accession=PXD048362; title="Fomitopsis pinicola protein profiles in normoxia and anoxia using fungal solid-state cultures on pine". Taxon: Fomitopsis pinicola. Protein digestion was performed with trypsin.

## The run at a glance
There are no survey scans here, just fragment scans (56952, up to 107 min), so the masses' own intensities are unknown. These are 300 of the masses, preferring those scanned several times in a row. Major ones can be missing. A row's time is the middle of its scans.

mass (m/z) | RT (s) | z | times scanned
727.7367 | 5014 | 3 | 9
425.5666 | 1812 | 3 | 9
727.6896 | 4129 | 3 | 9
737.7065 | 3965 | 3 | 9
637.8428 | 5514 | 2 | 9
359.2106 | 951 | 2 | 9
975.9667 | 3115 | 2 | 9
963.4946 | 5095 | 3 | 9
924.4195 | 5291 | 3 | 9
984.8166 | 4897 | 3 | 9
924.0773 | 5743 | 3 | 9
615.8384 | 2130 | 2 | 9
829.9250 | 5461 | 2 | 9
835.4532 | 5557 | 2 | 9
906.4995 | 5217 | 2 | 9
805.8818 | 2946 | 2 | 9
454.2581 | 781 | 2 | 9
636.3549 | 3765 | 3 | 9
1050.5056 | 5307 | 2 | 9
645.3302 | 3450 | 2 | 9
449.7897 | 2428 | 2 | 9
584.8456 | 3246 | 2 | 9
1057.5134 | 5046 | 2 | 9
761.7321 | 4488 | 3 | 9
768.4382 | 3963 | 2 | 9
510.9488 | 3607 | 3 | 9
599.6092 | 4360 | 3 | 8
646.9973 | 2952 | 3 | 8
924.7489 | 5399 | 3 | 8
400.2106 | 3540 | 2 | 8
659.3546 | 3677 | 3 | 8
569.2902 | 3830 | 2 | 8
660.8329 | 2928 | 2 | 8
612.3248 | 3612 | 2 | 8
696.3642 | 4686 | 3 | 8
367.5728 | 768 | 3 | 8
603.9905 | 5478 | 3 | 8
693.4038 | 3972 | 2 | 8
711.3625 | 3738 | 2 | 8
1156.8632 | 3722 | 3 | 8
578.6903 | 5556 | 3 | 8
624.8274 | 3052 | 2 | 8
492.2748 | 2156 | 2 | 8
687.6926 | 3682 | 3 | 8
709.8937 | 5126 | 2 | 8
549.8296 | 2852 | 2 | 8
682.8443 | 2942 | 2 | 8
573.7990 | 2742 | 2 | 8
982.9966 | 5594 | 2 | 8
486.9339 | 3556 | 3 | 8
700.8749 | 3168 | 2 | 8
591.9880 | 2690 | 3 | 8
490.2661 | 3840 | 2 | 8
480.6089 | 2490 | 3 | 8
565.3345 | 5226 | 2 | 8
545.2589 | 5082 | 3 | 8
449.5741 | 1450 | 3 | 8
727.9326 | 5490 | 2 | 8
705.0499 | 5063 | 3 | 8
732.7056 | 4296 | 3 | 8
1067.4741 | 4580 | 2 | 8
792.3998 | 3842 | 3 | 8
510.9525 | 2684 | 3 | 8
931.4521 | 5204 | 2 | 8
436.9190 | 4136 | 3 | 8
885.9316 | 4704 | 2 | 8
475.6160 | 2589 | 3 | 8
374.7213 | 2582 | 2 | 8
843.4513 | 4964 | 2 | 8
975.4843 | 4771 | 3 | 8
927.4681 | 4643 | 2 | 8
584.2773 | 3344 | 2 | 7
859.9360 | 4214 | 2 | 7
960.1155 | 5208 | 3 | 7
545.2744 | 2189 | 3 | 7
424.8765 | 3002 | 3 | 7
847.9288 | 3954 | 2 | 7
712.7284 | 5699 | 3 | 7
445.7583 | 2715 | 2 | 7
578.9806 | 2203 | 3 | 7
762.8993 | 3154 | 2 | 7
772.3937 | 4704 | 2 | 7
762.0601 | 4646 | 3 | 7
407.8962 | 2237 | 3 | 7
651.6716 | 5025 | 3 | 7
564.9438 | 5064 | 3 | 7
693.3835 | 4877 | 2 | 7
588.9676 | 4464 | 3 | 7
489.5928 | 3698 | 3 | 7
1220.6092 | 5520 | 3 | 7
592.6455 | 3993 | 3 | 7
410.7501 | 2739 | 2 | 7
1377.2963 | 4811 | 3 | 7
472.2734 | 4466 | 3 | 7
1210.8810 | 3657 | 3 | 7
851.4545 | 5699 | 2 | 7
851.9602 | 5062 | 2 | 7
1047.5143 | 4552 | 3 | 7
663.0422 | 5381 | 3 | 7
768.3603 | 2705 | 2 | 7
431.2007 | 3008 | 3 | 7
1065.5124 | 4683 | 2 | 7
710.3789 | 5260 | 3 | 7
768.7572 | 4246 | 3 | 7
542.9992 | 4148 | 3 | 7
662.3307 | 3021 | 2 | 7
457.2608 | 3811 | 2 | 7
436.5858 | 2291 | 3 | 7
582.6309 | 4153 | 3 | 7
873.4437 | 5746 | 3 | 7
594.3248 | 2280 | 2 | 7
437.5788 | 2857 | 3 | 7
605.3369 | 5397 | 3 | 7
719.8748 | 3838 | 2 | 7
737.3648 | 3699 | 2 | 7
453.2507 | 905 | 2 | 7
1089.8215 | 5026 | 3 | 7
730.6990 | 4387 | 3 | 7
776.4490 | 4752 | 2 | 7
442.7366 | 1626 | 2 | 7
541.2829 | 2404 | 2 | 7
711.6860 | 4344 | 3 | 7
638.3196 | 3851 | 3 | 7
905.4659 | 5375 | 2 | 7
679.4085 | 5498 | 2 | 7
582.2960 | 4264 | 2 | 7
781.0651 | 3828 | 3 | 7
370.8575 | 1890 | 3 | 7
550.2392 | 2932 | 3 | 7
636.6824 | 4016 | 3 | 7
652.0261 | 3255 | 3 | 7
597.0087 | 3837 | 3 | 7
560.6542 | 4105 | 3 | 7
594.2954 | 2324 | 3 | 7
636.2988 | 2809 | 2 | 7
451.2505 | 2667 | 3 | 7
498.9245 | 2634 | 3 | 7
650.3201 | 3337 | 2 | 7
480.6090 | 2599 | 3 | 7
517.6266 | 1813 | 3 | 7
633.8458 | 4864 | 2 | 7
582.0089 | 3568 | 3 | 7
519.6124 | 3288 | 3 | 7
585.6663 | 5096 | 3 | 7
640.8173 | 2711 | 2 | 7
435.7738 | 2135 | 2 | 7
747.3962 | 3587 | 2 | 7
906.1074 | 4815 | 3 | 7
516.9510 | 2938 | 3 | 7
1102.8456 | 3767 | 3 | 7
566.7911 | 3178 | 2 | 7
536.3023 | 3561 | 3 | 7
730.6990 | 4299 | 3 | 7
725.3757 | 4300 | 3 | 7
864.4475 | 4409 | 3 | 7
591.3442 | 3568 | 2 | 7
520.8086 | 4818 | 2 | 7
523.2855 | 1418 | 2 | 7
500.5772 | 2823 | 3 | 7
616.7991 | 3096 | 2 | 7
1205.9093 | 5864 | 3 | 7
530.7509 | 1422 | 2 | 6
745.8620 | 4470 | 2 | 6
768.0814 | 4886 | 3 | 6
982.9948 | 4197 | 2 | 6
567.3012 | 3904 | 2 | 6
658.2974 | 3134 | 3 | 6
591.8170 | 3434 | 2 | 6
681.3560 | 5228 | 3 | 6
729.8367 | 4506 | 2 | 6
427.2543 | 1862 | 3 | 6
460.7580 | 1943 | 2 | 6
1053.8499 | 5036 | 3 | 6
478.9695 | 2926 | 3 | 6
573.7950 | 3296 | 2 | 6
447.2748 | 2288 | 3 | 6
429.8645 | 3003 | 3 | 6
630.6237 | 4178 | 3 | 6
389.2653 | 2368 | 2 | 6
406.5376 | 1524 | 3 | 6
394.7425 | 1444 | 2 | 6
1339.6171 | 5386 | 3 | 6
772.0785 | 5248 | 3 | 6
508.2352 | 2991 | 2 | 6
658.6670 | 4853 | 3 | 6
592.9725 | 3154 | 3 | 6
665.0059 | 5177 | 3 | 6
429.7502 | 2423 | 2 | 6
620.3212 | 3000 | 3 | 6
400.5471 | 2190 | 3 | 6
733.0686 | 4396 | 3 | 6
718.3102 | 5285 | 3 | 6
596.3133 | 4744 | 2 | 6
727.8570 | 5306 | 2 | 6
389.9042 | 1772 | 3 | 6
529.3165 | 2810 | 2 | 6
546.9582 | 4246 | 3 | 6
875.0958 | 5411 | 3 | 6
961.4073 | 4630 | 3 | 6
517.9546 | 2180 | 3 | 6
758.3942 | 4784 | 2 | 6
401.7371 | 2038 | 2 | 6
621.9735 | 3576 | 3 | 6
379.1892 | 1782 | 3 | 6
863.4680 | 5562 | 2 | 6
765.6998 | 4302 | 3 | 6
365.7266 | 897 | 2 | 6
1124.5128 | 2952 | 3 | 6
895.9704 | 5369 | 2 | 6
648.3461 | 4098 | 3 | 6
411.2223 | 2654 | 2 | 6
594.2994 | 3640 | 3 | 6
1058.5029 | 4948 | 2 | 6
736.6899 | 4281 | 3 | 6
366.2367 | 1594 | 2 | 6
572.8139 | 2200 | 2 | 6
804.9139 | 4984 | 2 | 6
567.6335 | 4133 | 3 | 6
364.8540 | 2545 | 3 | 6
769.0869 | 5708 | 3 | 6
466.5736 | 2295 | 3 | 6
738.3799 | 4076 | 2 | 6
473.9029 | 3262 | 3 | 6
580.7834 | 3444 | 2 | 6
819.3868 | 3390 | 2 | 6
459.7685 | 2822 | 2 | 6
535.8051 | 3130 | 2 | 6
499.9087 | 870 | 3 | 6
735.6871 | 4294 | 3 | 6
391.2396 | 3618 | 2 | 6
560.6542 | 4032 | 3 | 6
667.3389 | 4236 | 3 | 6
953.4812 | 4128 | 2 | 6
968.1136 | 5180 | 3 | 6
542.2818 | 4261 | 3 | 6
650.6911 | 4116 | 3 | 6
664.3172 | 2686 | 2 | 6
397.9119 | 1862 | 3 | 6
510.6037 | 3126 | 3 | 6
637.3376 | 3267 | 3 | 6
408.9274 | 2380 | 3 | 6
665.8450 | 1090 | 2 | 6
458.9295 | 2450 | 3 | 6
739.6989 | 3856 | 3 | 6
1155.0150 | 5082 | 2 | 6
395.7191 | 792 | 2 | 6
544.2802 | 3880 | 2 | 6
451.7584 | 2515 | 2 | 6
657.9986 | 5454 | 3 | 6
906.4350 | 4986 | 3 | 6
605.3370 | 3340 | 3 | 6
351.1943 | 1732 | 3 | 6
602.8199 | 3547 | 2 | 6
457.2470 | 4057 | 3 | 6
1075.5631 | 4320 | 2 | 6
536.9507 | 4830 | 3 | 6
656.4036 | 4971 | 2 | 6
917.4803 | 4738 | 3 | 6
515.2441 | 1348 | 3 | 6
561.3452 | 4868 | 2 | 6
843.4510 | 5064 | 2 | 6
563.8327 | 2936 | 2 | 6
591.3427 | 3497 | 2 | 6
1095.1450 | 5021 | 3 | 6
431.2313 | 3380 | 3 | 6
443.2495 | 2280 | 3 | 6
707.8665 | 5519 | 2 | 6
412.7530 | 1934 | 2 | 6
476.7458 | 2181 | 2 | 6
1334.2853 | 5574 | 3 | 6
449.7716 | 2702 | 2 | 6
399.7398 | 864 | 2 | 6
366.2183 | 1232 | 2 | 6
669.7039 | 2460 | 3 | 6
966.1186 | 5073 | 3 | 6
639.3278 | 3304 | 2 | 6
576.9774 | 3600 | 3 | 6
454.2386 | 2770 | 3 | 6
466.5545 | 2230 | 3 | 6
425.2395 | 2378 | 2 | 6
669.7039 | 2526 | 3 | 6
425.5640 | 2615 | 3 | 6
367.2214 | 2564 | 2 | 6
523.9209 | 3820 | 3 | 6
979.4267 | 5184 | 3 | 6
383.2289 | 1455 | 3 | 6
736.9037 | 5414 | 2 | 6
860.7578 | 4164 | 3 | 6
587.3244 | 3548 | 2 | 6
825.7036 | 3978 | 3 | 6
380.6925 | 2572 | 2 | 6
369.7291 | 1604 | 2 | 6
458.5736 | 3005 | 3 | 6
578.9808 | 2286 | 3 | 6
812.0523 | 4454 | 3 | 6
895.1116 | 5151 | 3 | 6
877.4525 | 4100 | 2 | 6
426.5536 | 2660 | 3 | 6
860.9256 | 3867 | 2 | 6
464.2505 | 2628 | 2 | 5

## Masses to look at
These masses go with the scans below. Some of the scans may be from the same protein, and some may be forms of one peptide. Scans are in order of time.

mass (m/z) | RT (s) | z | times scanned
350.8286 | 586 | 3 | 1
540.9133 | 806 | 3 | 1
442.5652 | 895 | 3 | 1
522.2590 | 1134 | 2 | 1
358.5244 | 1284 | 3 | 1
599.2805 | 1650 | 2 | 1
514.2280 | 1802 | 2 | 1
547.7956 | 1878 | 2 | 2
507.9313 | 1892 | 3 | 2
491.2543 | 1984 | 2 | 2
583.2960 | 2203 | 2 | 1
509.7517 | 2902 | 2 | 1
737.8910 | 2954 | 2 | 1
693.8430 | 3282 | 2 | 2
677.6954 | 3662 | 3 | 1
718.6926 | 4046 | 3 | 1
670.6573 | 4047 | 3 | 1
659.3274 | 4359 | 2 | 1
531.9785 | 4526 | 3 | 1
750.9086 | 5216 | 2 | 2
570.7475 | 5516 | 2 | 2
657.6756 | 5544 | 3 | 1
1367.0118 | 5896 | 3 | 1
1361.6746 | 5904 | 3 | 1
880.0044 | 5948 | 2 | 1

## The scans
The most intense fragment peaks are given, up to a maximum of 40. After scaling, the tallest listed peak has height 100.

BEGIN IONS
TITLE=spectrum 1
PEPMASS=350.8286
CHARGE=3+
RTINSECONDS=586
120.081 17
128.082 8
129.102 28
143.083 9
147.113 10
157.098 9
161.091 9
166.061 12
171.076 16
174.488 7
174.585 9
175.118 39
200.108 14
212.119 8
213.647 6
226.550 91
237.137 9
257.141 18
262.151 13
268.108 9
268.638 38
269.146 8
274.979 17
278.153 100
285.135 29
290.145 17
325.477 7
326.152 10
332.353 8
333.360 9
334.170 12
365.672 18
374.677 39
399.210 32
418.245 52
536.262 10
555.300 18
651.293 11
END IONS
ID: NTSPDHHSR (very strong)
Protein: NAD-binding protein (FOMPIDRAFT_53559, S8EBS4, Fomitopsis schrenkii)
Fragment ions:
| m/z | ion |
|---|---|
| 374.68 | y6²⁺ |
| 175.12 | y1 |
| 268.64 | y4²⁺ |
| 399.21 | y3 |
| 365.67 | y6-H2O²⁺ |
| 200.11 | y3²⁺ |
| 262.15 | y2 |
| 651.29 | y5 |
| 536.26 | y4 |
| 326.15 | y5²⁺ |

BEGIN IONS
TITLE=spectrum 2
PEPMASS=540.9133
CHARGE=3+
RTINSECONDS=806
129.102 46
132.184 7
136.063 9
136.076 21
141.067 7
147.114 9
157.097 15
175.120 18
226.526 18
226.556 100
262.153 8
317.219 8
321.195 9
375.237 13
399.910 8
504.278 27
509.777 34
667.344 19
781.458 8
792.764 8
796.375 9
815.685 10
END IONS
ID: HKSNQDDEYELSR (very strong)
Protein: Sec1-like protein (FOMPIDRAFT_1142934, S8FXI3, Fomitopsis schrenkii)
Fragment ions:
| m/z | ion |
|---|---|
| 504.28 | y4 |
| 136.08 | immonium Y |
| 667.34 | y5 |
| 175.12 | y1 |
| 375.24 | y3 |
| 796.38 | y6 |
| 262.15 | y2 |

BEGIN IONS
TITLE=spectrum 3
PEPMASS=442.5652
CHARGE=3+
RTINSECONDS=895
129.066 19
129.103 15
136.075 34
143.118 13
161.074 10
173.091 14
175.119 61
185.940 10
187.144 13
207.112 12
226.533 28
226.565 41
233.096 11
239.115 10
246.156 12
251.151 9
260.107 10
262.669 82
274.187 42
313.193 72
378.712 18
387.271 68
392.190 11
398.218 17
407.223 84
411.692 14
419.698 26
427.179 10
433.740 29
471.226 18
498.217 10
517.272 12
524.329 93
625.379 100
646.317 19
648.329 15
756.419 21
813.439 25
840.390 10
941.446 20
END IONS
ID: ITAVTGHEAAEAR (very strong)
Protein: Alanine--tRNA ligase (ALA1, S8E422, Fomitopsis schrenkii)
Fragment ions:
| m/z | ion |
|---|---|
| 175.12 | y1 |
| 941.45 | y9 |
| 646.32 | y6 |
| 471.23 | y9²⁺ |
| 411.69 | y8-H2O²⁺ |
| 187.14 | a2 |
| 246.16 | y2 |
| 517.27 | y5 |
| 392.19 | y7²⁺ |
| 840.39 | y8 |
Likely also present: AGMTHIVR [z=2] - b2 129.07, b3 260.11, y2 274.19, y3 387.27, y4 524.33, y5 625.38, y6 756.42, y7 813.44

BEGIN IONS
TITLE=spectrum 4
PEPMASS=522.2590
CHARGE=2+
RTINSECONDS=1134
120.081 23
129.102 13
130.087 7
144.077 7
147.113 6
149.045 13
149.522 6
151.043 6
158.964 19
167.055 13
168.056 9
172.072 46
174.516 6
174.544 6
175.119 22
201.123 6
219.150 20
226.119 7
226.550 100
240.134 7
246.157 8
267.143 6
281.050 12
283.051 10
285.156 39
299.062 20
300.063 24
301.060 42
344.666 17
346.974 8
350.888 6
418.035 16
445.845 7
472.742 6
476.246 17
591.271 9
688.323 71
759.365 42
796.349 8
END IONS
ID: NGIAPDTEAR (very strong)
Protein: Alanine--tRNA ligase (ALA1, S8E422, Fomitopsis schrenkii)
Fragment ions:
| m/z | ion |
|---|---|
| 688.32 | y6 |
| 172.07 | b2 |
| 759.37 | y7 |
| 285.16 | b3 |
| 175.12 | y1 |
| 344.67 | y6²⁺ |
| 476.25 | y4 |
| 591.27 | y5 |
| 246.16 | y2 |
| 144.08 | a2 |
| 267.14 | b3-H2O |

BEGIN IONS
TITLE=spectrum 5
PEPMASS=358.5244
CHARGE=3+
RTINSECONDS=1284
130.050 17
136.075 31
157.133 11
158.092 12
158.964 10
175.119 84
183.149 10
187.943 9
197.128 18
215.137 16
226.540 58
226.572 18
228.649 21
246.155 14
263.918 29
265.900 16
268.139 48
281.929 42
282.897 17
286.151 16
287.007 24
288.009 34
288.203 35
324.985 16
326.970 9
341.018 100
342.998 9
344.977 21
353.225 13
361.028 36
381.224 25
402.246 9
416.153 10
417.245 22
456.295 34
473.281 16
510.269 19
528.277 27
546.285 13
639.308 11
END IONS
ID: ERLEEELR (very strong)
Protein: Sec1-like protein (FOMPIDRAFT_1142934, S8FXI3, Fomitopsis schrenkii)
Fragment ions:
| m/z | ion |
|---|---|
| 175.12 | y1 |
| 268.14 | b2-H2O |
| 288.20 | y2 |
| 528.28 | b4 |
| 381.22 | b3-H2O |
| 417.25 | y3 |
| 510.27 | b4-H2O |
| 286.15 | b2 |
| 546.29 | y4 |
| 158.09 | y1-NH3 |
| 639.31 | b5-H2O |

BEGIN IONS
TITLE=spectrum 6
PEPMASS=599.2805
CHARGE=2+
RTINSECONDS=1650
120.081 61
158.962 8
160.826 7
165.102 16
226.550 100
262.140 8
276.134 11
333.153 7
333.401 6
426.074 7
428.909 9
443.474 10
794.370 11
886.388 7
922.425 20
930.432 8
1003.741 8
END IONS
ID: FQGAAGQFEDK (strong)
Protein: Sec1-like protein (FOMPIDRAFT_1142934, S8FXI3, Fomitopsis schrenkii)
Fragment ions:
| m/z | ion |
|---|---|
| 120.08 | immonium F |
| 922.43 | y9 |
| 794.37 | y7 |
| 276.13 | b2 |
| 262.14 | y2 |
| 333.15 | b3 |

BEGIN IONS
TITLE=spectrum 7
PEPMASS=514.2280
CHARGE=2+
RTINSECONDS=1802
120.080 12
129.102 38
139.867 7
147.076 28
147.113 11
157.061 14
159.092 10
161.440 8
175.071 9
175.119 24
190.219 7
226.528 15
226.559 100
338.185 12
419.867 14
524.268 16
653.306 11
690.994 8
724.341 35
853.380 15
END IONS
ID: SSEAEWYR (very strong)
Protein: valine--tRNA ligase (FOMPIDRAFT_1153714, S8DM94, Fomitopsis schrenkii)
Fragment ions:
| m/z | ion |
|---|---|
| 724.34 | y5 |
| 147.08 | a2 |
| 175.12 | y1 |
| 524.27 | y3 |
| 853.38 | y6 |
| 157.06 | b2-H2O |
| 338.19 | y2 |
| 653.31 | y4 |
| 159.09 | immonium W |
| 175.07 | b2 |

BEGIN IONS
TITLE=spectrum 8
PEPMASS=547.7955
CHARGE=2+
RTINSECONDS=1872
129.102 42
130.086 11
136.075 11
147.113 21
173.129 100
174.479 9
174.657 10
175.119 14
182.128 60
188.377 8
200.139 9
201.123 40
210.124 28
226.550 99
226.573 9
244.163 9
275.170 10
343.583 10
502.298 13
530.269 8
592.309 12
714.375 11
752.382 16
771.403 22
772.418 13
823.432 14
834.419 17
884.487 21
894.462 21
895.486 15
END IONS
ID: SLAASYNLQK (very strong)
Protein: valine--tRNA ligase (FOMPIDRAFT_1153714, S8DM94, Fomitopsis schrenkii)
Fragment ions:
| m/z | ion |
|---|---|
| 173.13 | a2 |
| 129.10 | y1-H2O |
| 201.12 | b2 |
| 147.11 | y1 |
| 894.46 | y8 |
| 752.38 | y6 |
| 823.43 | y7 |
| 502.30 | y4 |
| 136.08 | immonium Y |
| 130.09 | y1-NH3 |
| 275.17 | y2 |
| 244.16 | a3 |

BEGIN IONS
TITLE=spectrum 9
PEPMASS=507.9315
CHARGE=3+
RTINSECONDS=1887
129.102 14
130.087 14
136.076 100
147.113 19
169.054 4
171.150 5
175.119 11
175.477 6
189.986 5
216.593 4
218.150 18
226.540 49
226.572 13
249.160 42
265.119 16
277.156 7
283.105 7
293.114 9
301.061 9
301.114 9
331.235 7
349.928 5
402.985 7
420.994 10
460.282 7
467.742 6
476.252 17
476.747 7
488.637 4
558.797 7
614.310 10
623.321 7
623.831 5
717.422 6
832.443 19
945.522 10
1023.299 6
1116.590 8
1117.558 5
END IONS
ID: LYEGNLDEKEIAK (very strong)
Protein: valine--tRNA ligase (FOMPIDRAFT_1153714, S8DM94, Fomitopsis schrenkii)
Fragment ions:
| m/z | ion |
|---|---|
| 136.08 | immonium Y |
| 249.16 | a2 |
| 832.44 | y7 |
| 147.11 | y1 |
| 218.15 | y2 |
| 265.12 | internal YE-CO |
| 130.09 | y1-NH3 |
| 129.10 | y1-H2O |
| 614.31 | y11-H2O²⁺ |
| 945.52 | y8 |
| 301.11 | internal EGN |
| 293.11 | internal YE |
| 1116.59 | y10 |
| 460.28 | y4 |
| 558.80 | y10²⁺ |
| 623.32 | y11²⁺ |
| 331.24 | y3 |
| 283.11 | internal EGN-H2O |
| 277.16 | b2 |
| 717.42 | y6 |

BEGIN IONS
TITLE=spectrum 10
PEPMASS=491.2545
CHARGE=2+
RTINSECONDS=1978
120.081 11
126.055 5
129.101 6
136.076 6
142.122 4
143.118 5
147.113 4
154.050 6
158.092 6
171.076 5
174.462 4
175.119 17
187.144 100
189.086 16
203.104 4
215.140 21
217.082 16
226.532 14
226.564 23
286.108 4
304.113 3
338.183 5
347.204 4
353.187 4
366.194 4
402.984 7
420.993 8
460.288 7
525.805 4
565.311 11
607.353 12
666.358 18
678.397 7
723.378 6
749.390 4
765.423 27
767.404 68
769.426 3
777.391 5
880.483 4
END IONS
ID: SESAFLTAR (very strong)
Protein: Sec1-like protein (FOMPIDRAFT_1142934, S8FXI3, Fomitopsis schrenkii)
Fragment ions:
| m/z | ion |
|---|---|
| 765.42 | y7 |
| 175.12 | y1 |
| 189.09 | a2 |
| 217.08 | b2 |
| 607.35 | y5 |
| 120.08 | immonium F |
| 460.29 | y4 |
| 678.40 | y6 |
| 158.09 | y1-NH3 |
| 347.20 | y3 |
| 304.11 | b3 |
Likely also present: TLTTNLYR [z=2] - b2 215.14, y2 338.18, y4 565.31, y5 666.36, y6 767.40, y7 880.48

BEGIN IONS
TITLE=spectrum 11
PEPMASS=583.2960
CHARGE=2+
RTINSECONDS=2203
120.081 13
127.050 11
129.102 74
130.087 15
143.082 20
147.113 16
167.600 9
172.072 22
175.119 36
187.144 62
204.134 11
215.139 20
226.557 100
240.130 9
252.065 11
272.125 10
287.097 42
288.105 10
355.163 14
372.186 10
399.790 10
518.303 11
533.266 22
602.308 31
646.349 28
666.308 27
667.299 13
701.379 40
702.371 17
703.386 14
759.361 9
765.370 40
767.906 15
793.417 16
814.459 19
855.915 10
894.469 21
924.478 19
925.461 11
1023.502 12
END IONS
ID: AAETFLTQER (very strong)
Protein: NAD-binding protein (FOMPIDRAFT_53559, S8EBS4, Fomitopsis schrenkii)
Fragment ions:
| m/z | ion |
|---|---|
| 175.12 | y1 |
| 646.35 | y5 |
| 533.27 | y4 |
| 894.47 | y7 |
| 143.08 | b2 |
| 793.42 | y6 |
| 355.16 | b4-H2O |
| 120.08 | immonium F |
| 1023.50 | y8 |
| 272.13 | b3 |

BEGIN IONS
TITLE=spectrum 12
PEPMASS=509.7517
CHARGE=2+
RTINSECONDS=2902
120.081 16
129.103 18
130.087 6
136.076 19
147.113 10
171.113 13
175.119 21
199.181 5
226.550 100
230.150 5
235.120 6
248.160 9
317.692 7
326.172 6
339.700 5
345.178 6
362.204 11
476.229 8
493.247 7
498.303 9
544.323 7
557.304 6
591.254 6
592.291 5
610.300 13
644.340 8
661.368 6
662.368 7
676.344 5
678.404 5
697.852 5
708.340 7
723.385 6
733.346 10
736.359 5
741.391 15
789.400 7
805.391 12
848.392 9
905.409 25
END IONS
ID: LGGSLDWDR (very strong)
Protein: valine--tRNA ligase (FOMPIDRAFT_1153714, S8DM94, Fomitopsis schrenkii)
Fragment ions:
| m/z | ion |
|---|---|
| 905.41 | y8 |
| 175.12 | y1 |
| 171.11 | b2 |
| 848.39 | y7 |
| 476.23 | y3 |
| 591.25 | y4 |
Likely also present: HPEVFIPSGIM[Oxidation]ER [z=3] - b2 235.12, b5 610.30, y6 708.34, b6 723.39, y7 805.39

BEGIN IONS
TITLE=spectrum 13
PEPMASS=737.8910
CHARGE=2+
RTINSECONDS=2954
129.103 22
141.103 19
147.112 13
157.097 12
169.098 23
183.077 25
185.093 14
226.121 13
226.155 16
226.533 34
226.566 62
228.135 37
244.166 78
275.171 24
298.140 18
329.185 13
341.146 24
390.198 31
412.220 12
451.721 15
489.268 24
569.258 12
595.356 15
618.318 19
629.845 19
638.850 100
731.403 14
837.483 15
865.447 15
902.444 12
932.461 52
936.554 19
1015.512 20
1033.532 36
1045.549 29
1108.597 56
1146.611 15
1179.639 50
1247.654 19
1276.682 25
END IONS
ID: LNTTLSNLEVDQK (very strong)
Protein: valine--tRNA ligase (FOMPIDRAFT_1153714, S8DM94, Fomitopsis schrenkii)
Fragment ions:
| m/z | ion |
|---|---|
| 932.46 | y8 |
| 228.14 | b2 |
| 390.20 | y3 |
| 1045.55 | y9 |
| 489.27 | y4 |
| 275.17 | y2 |
| 129.10 | y1-H2O |
| 618.32 | y5 |
| 1247.65 | y11 |
| 1146.61 | y10 |
| 731.40 | y6 |
| 147.11 | y1 |
| 329.19 | b3 |
| 412.22 | b4-H2O |

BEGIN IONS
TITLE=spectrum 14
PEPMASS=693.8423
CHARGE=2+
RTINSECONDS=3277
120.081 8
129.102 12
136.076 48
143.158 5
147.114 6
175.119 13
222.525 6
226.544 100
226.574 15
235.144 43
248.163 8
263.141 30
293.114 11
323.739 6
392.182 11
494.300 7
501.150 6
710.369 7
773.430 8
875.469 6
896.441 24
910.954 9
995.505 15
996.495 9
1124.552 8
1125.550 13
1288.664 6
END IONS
ID: VYEVADTDFVTK (very strong)
Protein: Sec1-like protein (FOMPIDRAFT_1142934, S8FXI3, Fomitopsis schrenkii)
Fragment ions:
| m/z | ion |
|---|---|
| 136.08 | immonium Y |
| 235.14 | a2 |
| 263.14 | b2 |
| 896.44 | y8 |
| 995.51 | y9 |
| 129.10 | y1-H2O |
| 293.11 | internal YE |
| 392.18 | b3 |
| 248.16 | y2 |
| 120.08 | immonium F |
| 1124.55 | y10 |
| 710.37 | y6 |
| 494.30 | y4 |
| 147.11 | y1 |

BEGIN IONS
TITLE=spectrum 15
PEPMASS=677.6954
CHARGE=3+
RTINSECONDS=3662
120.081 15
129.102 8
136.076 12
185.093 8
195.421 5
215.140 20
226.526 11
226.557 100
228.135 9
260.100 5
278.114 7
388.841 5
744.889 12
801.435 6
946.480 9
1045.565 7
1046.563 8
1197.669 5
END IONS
ID: LNTTLSNLEVDQKELTGR (strong)
Protein: valine--tRNA ligase (FOMPIDRAFT_1153714, S8DM94, Fomitopsis schrenkii)
Fragment ions:
| m/z | ion |
|---|---|
| 744.89 | y13²⁺ |
| 228.14 | b2 |
| 1046.56 | y9 13C |
| 1045.57 | y9 |
| 801.44 | y14²⁺ |

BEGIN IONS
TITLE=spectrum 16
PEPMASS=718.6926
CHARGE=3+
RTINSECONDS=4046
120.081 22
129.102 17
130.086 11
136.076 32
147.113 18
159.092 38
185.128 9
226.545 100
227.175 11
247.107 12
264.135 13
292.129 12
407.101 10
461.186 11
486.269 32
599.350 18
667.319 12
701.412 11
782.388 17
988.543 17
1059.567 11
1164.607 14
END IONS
ID: QYWLDQGVAEDHILPGNAK (strong)
Protein: Alanine--tRNA ligase (ALA1, S8E422, Fomitopsis schrenkii)
Fragment ions:
| m/z | ion |
|---|---|
| 159.09 | immonium W |
| 136.08 | immonium Y |
| 486.27 | y5 |
| 147.11 | y1 |
| 599.35 | y6 |
| 782.39 | y15²⁺ |
| 129.10 | y1-H2O |
| 1164.61 | y11 |
| 264.14 | a2 |
| 292.13 | b2 |
| 461.19 | b3-NH3 |
| 227.18 | internal IL |
| 130.09 | y1-NH3 |

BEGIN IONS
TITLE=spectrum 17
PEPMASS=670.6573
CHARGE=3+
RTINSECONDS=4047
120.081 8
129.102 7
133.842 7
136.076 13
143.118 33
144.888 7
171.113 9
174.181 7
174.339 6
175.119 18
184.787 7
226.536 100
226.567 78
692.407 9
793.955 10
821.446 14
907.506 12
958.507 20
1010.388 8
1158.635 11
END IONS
ID: AVMENFC[Carbamidomethyl]SLHEAGLLYR (strong)
Protein: valine--tRNA ligase (FOMPIDRAFT_1153714, S8DM94, Fomitopsis schrenkii)
Fragment ions:
| m/z | ion |
|---|---|
| 143.12 | a2 |
| 958.51 | y8 |
| 175.12 | y1 |
| 821.45 | y7 |
| 136.08 | immonium Y |
| 1158.64 | y10 |
| 692.41 | y6 |
| 171.11 | b2 |
| 120.08 | immonium F |

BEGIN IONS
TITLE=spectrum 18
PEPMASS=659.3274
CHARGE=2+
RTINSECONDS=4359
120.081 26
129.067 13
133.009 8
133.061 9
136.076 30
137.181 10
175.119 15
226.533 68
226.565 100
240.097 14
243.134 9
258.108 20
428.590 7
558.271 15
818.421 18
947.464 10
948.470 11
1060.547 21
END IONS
ID: EQLEFLGYYR (very strong)
Protein: Zn(2)-C6 fungal-type domain-containing protein (DAEQUDRAFT_569812, A0A165LWB1, Daedalea quercina)
Fragment ions:
| m/z | ion |
|---|---|
| 136.08 | immonium Y |
| 120.08 | immonium F |
| 1060.55 | y8 |
| 258.11 | b2 |
| 818.42 | y6 |
| 558.27 | y4 |
| 175.12 | y1 |
| 240.10 | b2-H2O |
| 948.47 | y7 13C |
| 947.46 | y7 |
| 243.13 | internal LE |

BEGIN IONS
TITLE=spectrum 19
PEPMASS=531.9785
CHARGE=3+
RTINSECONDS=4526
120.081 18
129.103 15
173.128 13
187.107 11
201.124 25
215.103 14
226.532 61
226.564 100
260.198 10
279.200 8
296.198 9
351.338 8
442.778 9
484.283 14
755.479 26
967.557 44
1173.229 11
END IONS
ID: VDLSLVPDIRPELK (strong)
Protein: Vacuolar protein sorting-associated protein 45 (FOMPIDRAFT_1129308, S8FF99, Fomitopsis schrenkii)
Fragment ions:
| m/z | ion |
|---|---|
| 967.56 | y8 |
| 755.48 | y6 |
| 129.10 | y1-H2O |
| 215.10 | b2 |
| 484.28 | y8²⁺ |
| 187.11 | a2 |
| 260.20 | y2 |

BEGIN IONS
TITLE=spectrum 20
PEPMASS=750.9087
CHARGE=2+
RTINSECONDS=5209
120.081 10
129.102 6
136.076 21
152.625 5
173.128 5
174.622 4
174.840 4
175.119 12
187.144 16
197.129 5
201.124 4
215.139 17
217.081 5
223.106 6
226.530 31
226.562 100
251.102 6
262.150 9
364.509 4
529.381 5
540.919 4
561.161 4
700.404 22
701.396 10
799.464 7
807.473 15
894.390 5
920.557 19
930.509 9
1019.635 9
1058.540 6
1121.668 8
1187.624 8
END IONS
ID: TLVEQMVPLLDSR (very strong)
Protein: Sec1-like protein (FOMPIDRAFT_1142934, S8FXI3, Fomitopsis schrenkii)
Fragment ions:
| m/z | ion |
|---|---|
| 700.40 | y6 |
| 215.14 | b2 |
| 187.14 | a2 |
| 175.12 | y1 |
| 262.15 | y2 |
| 930.51 | y8 |
| 1187.62 | y10 |
| 799.46 | y7 |
| 197.13 | b2-H2O |

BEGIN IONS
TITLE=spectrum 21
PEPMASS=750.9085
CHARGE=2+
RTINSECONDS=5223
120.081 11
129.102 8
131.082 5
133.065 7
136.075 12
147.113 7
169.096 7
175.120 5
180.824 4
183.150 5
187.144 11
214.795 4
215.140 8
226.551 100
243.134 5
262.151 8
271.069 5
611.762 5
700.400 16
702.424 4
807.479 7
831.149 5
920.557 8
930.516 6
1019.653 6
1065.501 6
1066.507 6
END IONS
Same precursor as scan 20 and at about the same time. The peaks in common include that scan's b2, y1, y2, y6 and y8.
ID: TLVEQMVPLLDSR (strong)
Protein: Sec1-like protein (FOMPIDRAFT_1142934, S8FXI3, Fomitopsis schrenkii)
Fragment ions:
| m/z | ion |
|---|---|
| 700.40 | y6 |
| 187.14 | a2 |
| 215.14 | b2 |
| 262.15 | y2 |
| 930.52 | y8 |
| 175.12 | y1 |

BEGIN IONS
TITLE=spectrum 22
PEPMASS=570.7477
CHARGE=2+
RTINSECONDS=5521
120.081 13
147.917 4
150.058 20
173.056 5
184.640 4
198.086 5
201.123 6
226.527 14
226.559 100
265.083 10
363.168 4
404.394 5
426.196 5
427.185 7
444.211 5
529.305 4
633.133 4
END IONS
ID: QSIDIFGDDM (strong)
Protein: Arabinogalactan endo-beta-1,4-galactanase (FOMPIDRAFT_85818, S8DTT3, Fomitopsis schrenkii)
Fragment ions:
| m/z | ion |
|---|---|
| 150.06 | y1 |
| 120.08 | immonium F |
| 265.08 | y2 |
| 427.19 | b4-NH3 |
| 426.20 | b4-H2O |
| 444.21 | b4 |
| 198.09 | b2-H2O |

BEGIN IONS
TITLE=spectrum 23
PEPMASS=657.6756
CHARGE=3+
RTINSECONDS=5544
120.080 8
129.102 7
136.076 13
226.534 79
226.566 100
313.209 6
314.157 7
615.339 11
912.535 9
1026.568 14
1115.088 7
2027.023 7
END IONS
ID: LSMAEQDAVNALLHFGVR (weak)
Protein: Sec1-like protein (FOMPIDRAFT_1142934, S8FXI3, Fomitopsis schrenkii), if the peptide is right
Fragment ions:
| m/z | ion |
|---|---|
| 1026.57 | y9 |
| 615.34 | y5 |
| 912.54 | y8 |
| 120.08 | immonium F |
| 314.16 | b3-H2O |

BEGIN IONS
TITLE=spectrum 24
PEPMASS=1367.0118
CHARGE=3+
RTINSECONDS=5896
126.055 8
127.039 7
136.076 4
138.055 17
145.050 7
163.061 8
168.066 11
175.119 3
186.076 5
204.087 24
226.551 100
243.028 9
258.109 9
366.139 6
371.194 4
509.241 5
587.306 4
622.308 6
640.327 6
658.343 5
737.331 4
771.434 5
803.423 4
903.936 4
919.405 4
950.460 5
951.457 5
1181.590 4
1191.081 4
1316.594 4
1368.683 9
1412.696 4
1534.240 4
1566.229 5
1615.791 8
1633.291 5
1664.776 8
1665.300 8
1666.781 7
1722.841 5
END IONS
ID: AADISSLIVVEDSGISYSQNGVTKPFEDILVDNGM[Oxidation]TAAR (weak)
Protein: Arabinogalactan endo-beta-1,4-galactanase (FOMPIDRAFT_85818, S8DTT3, Fomitopsis schrenkii), if the peptide is right
Fragment ions:
| m/z | ion |
|---|---|
| 258.11 | b3 |
| 1664.78 | y15 |
| 622.31 | y6 |
| 640.33 | b7-H2O |
| 658.34 | b7 |
| 771.43 | b8 |
| 136.08 | immonium Y |
| 371.19 | b4 |
| 1181.59 | y22-NH3²⁺ |
| 175.12 | y1 |

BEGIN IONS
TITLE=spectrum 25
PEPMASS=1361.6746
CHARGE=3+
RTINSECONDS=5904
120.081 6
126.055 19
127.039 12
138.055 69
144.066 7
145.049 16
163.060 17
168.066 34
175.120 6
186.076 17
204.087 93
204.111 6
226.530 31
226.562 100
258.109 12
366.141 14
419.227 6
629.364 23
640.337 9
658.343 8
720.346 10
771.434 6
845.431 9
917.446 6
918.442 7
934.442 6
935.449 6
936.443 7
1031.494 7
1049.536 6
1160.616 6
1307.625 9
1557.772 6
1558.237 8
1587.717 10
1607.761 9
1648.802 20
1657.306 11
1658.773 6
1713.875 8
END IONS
ID: AADISSLIVVEDSGISYSQNGVTKPFEDILVDNGMTAAR (weak)
Protein: Arabinogalactan endo-beta-1,4-galactanase (FOMPIDRAFT_85818, S8DTT3, Fomitopsis schrenkii), if the peptide is right
Fragment ions:
| m/z | ion |
|---|---|
| 1648.80 | y15 |
| 258.11 | b3 |
| 720.35 | y7 |
| 640.34 | b7-H2O |
| 658.34 | b7 |
| 1160.62 | y11 |
| 935.45 | y9 13C |
| 120.08 | immonium F |
| 175.12 | y1 |
| 934.44 | y9 |
| 771.43 | b8 |

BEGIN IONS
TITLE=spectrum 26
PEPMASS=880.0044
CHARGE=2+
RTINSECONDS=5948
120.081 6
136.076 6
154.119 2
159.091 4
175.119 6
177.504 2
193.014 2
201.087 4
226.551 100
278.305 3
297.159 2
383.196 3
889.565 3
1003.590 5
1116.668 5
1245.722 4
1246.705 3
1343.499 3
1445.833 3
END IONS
ID: EAISLELDLINIFIR (strong)
Protein: Bax inhibitor family protein (FOMPIDRAFT_1023245, S8EEA3, Fomitopsis schrenkii)
Fragment ions:
| m/z | ion |
|---|---|
| 120.08 | immonium F |
| 175.12 | y1 |
| 1003.59 | y8 |
| 1116.67 | y9 |
| 201.09 | b2 |
| 1245.72 | y10 |
| 1445.83 | y12 |
| 383.20 | b4-H2O |

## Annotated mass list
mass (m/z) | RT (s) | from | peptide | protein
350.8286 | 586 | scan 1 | NTSPDHHSR | NAD-binding protein (S8EBS4)
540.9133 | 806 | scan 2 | HKSNQDDEYELSR | Sec1-like protein (S8FXI3)
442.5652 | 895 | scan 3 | ITAVTGHEAAEAR | ALA1
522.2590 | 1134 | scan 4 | NGIAPDTEAR | ALA1
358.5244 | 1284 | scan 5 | ERLEEELR | Sec1-like protein (S8FXI3)
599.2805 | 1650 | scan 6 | FQGAAGQFEDK | Sec1-like protein (S8FXI3)
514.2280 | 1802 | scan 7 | SSEAEWYR | valine--tRNA ligase (S8DM94)
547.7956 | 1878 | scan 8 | SLAASYNLQK | valine--tRNA ligase (S8DM94)
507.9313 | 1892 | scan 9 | LYEGNLDEKEIAK | valine--tRNA ligase (S8DM94)
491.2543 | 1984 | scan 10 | SESAFLTAR | Sec1-like protein (S8FXI3)
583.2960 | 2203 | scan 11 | AAETFLTQER | NAD-binding protein (S8EBS4)
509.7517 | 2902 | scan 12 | LGGSLDWDR | valine--tRNA ligase (S8DM94)
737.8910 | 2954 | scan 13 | LNTTLSNLEVDQK | valine--tRNA ligase (S8DM94)
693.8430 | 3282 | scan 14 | VYEVADTDFVTK | Sec1-like protein (S8FXI3)
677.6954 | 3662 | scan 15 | LNTTLSNLEVDQKELTGR | valine--tRNA ligase (S8DM94)
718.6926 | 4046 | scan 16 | QYWLDQGVAEDHILPGNAK | ALA1
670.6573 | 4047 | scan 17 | AVMENFC[Carbamidomethyl]SLHEAGLLYR | valine--tRNA ligase (S8DM94)
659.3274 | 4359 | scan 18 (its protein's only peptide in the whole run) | EQLEFLGYYR | Zn(2)-C6 fungal-type domain-containing protein (A0A165LWB1) (rests on one peptide)
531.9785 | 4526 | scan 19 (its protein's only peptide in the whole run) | VDLSLVPDIRPELK | Vacuolar protein sorting-associated protein 45 (S8FF99) (rests on one peptide)
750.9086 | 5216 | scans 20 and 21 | TLVEQMVPLLDSR | Sec1-like protein (S8FXI3)
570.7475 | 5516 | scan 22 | QSIDIFGDDM | Arabinogalactan endo-beta-1,4-galactanase (S8DTT3)
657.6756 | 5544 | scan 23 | LSMAEQDAVNALLHFGVR (uncertain) | Sec1-like protein (S8FXI3), if the peptide is right
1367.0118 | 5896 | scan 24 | AADISSLIVVEDSGISYSQNGVTKPFEDILVDNGM[Oxidation]TAAR (uncertain) | Arabinogalactan endo-beta-1,4-galactanase (S8DTT3), if the peptide is right
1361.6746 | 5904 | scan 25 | AADISSLIVVEDSGISYSQNGVTKPFEDILVDNGMTAAR (uncertain) | Arabinogalactan endo-beta-1,4-galactanase (S8DTT3), if the peptide is right
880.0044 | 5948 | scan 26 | EAISLELDLINIFIR | Bax inhibitor family protein (S8EEA3)

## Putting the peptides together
- Scans 1 and 11: 2 peptides of NAD-binding protein (FOMPIDRAFT_53559, S8EBS4, Fomitopsis schrenkii). These scans cover residues 85-94 and 145-153 of its 298 residues.
- Scans 2, 5, 6, 10, 14, 20 and 21: 6 peptides of Sec1-like protein (FOMPIDRAFT_1142934, S8FXI3, Fomitopsis schrenkii). These scans cover residues 158-174, 237-248, 320-330, 440-452 and 520-532 of its 742 residues. Scan 23 may belong here too.
- Scans 3, 4 and 16: 3 peptides of Alanine--tRNA ligase (ALA1, S8E422, Fomitopsis schrenkii). These scans cover residues 148-176 and 751-763 of its 958 residues.
- Scans 7, 8, 9, 12, 13, 15 and 17: 7 peptides of valine--tRNA ligase (FOMPIDRAFT_1153714, S8DM94, Fomitopsis schrenkii). These scans cover residues 137-145, 157-173, 184-201, 409-416, 589-601 and 820-829 of its 964 residues.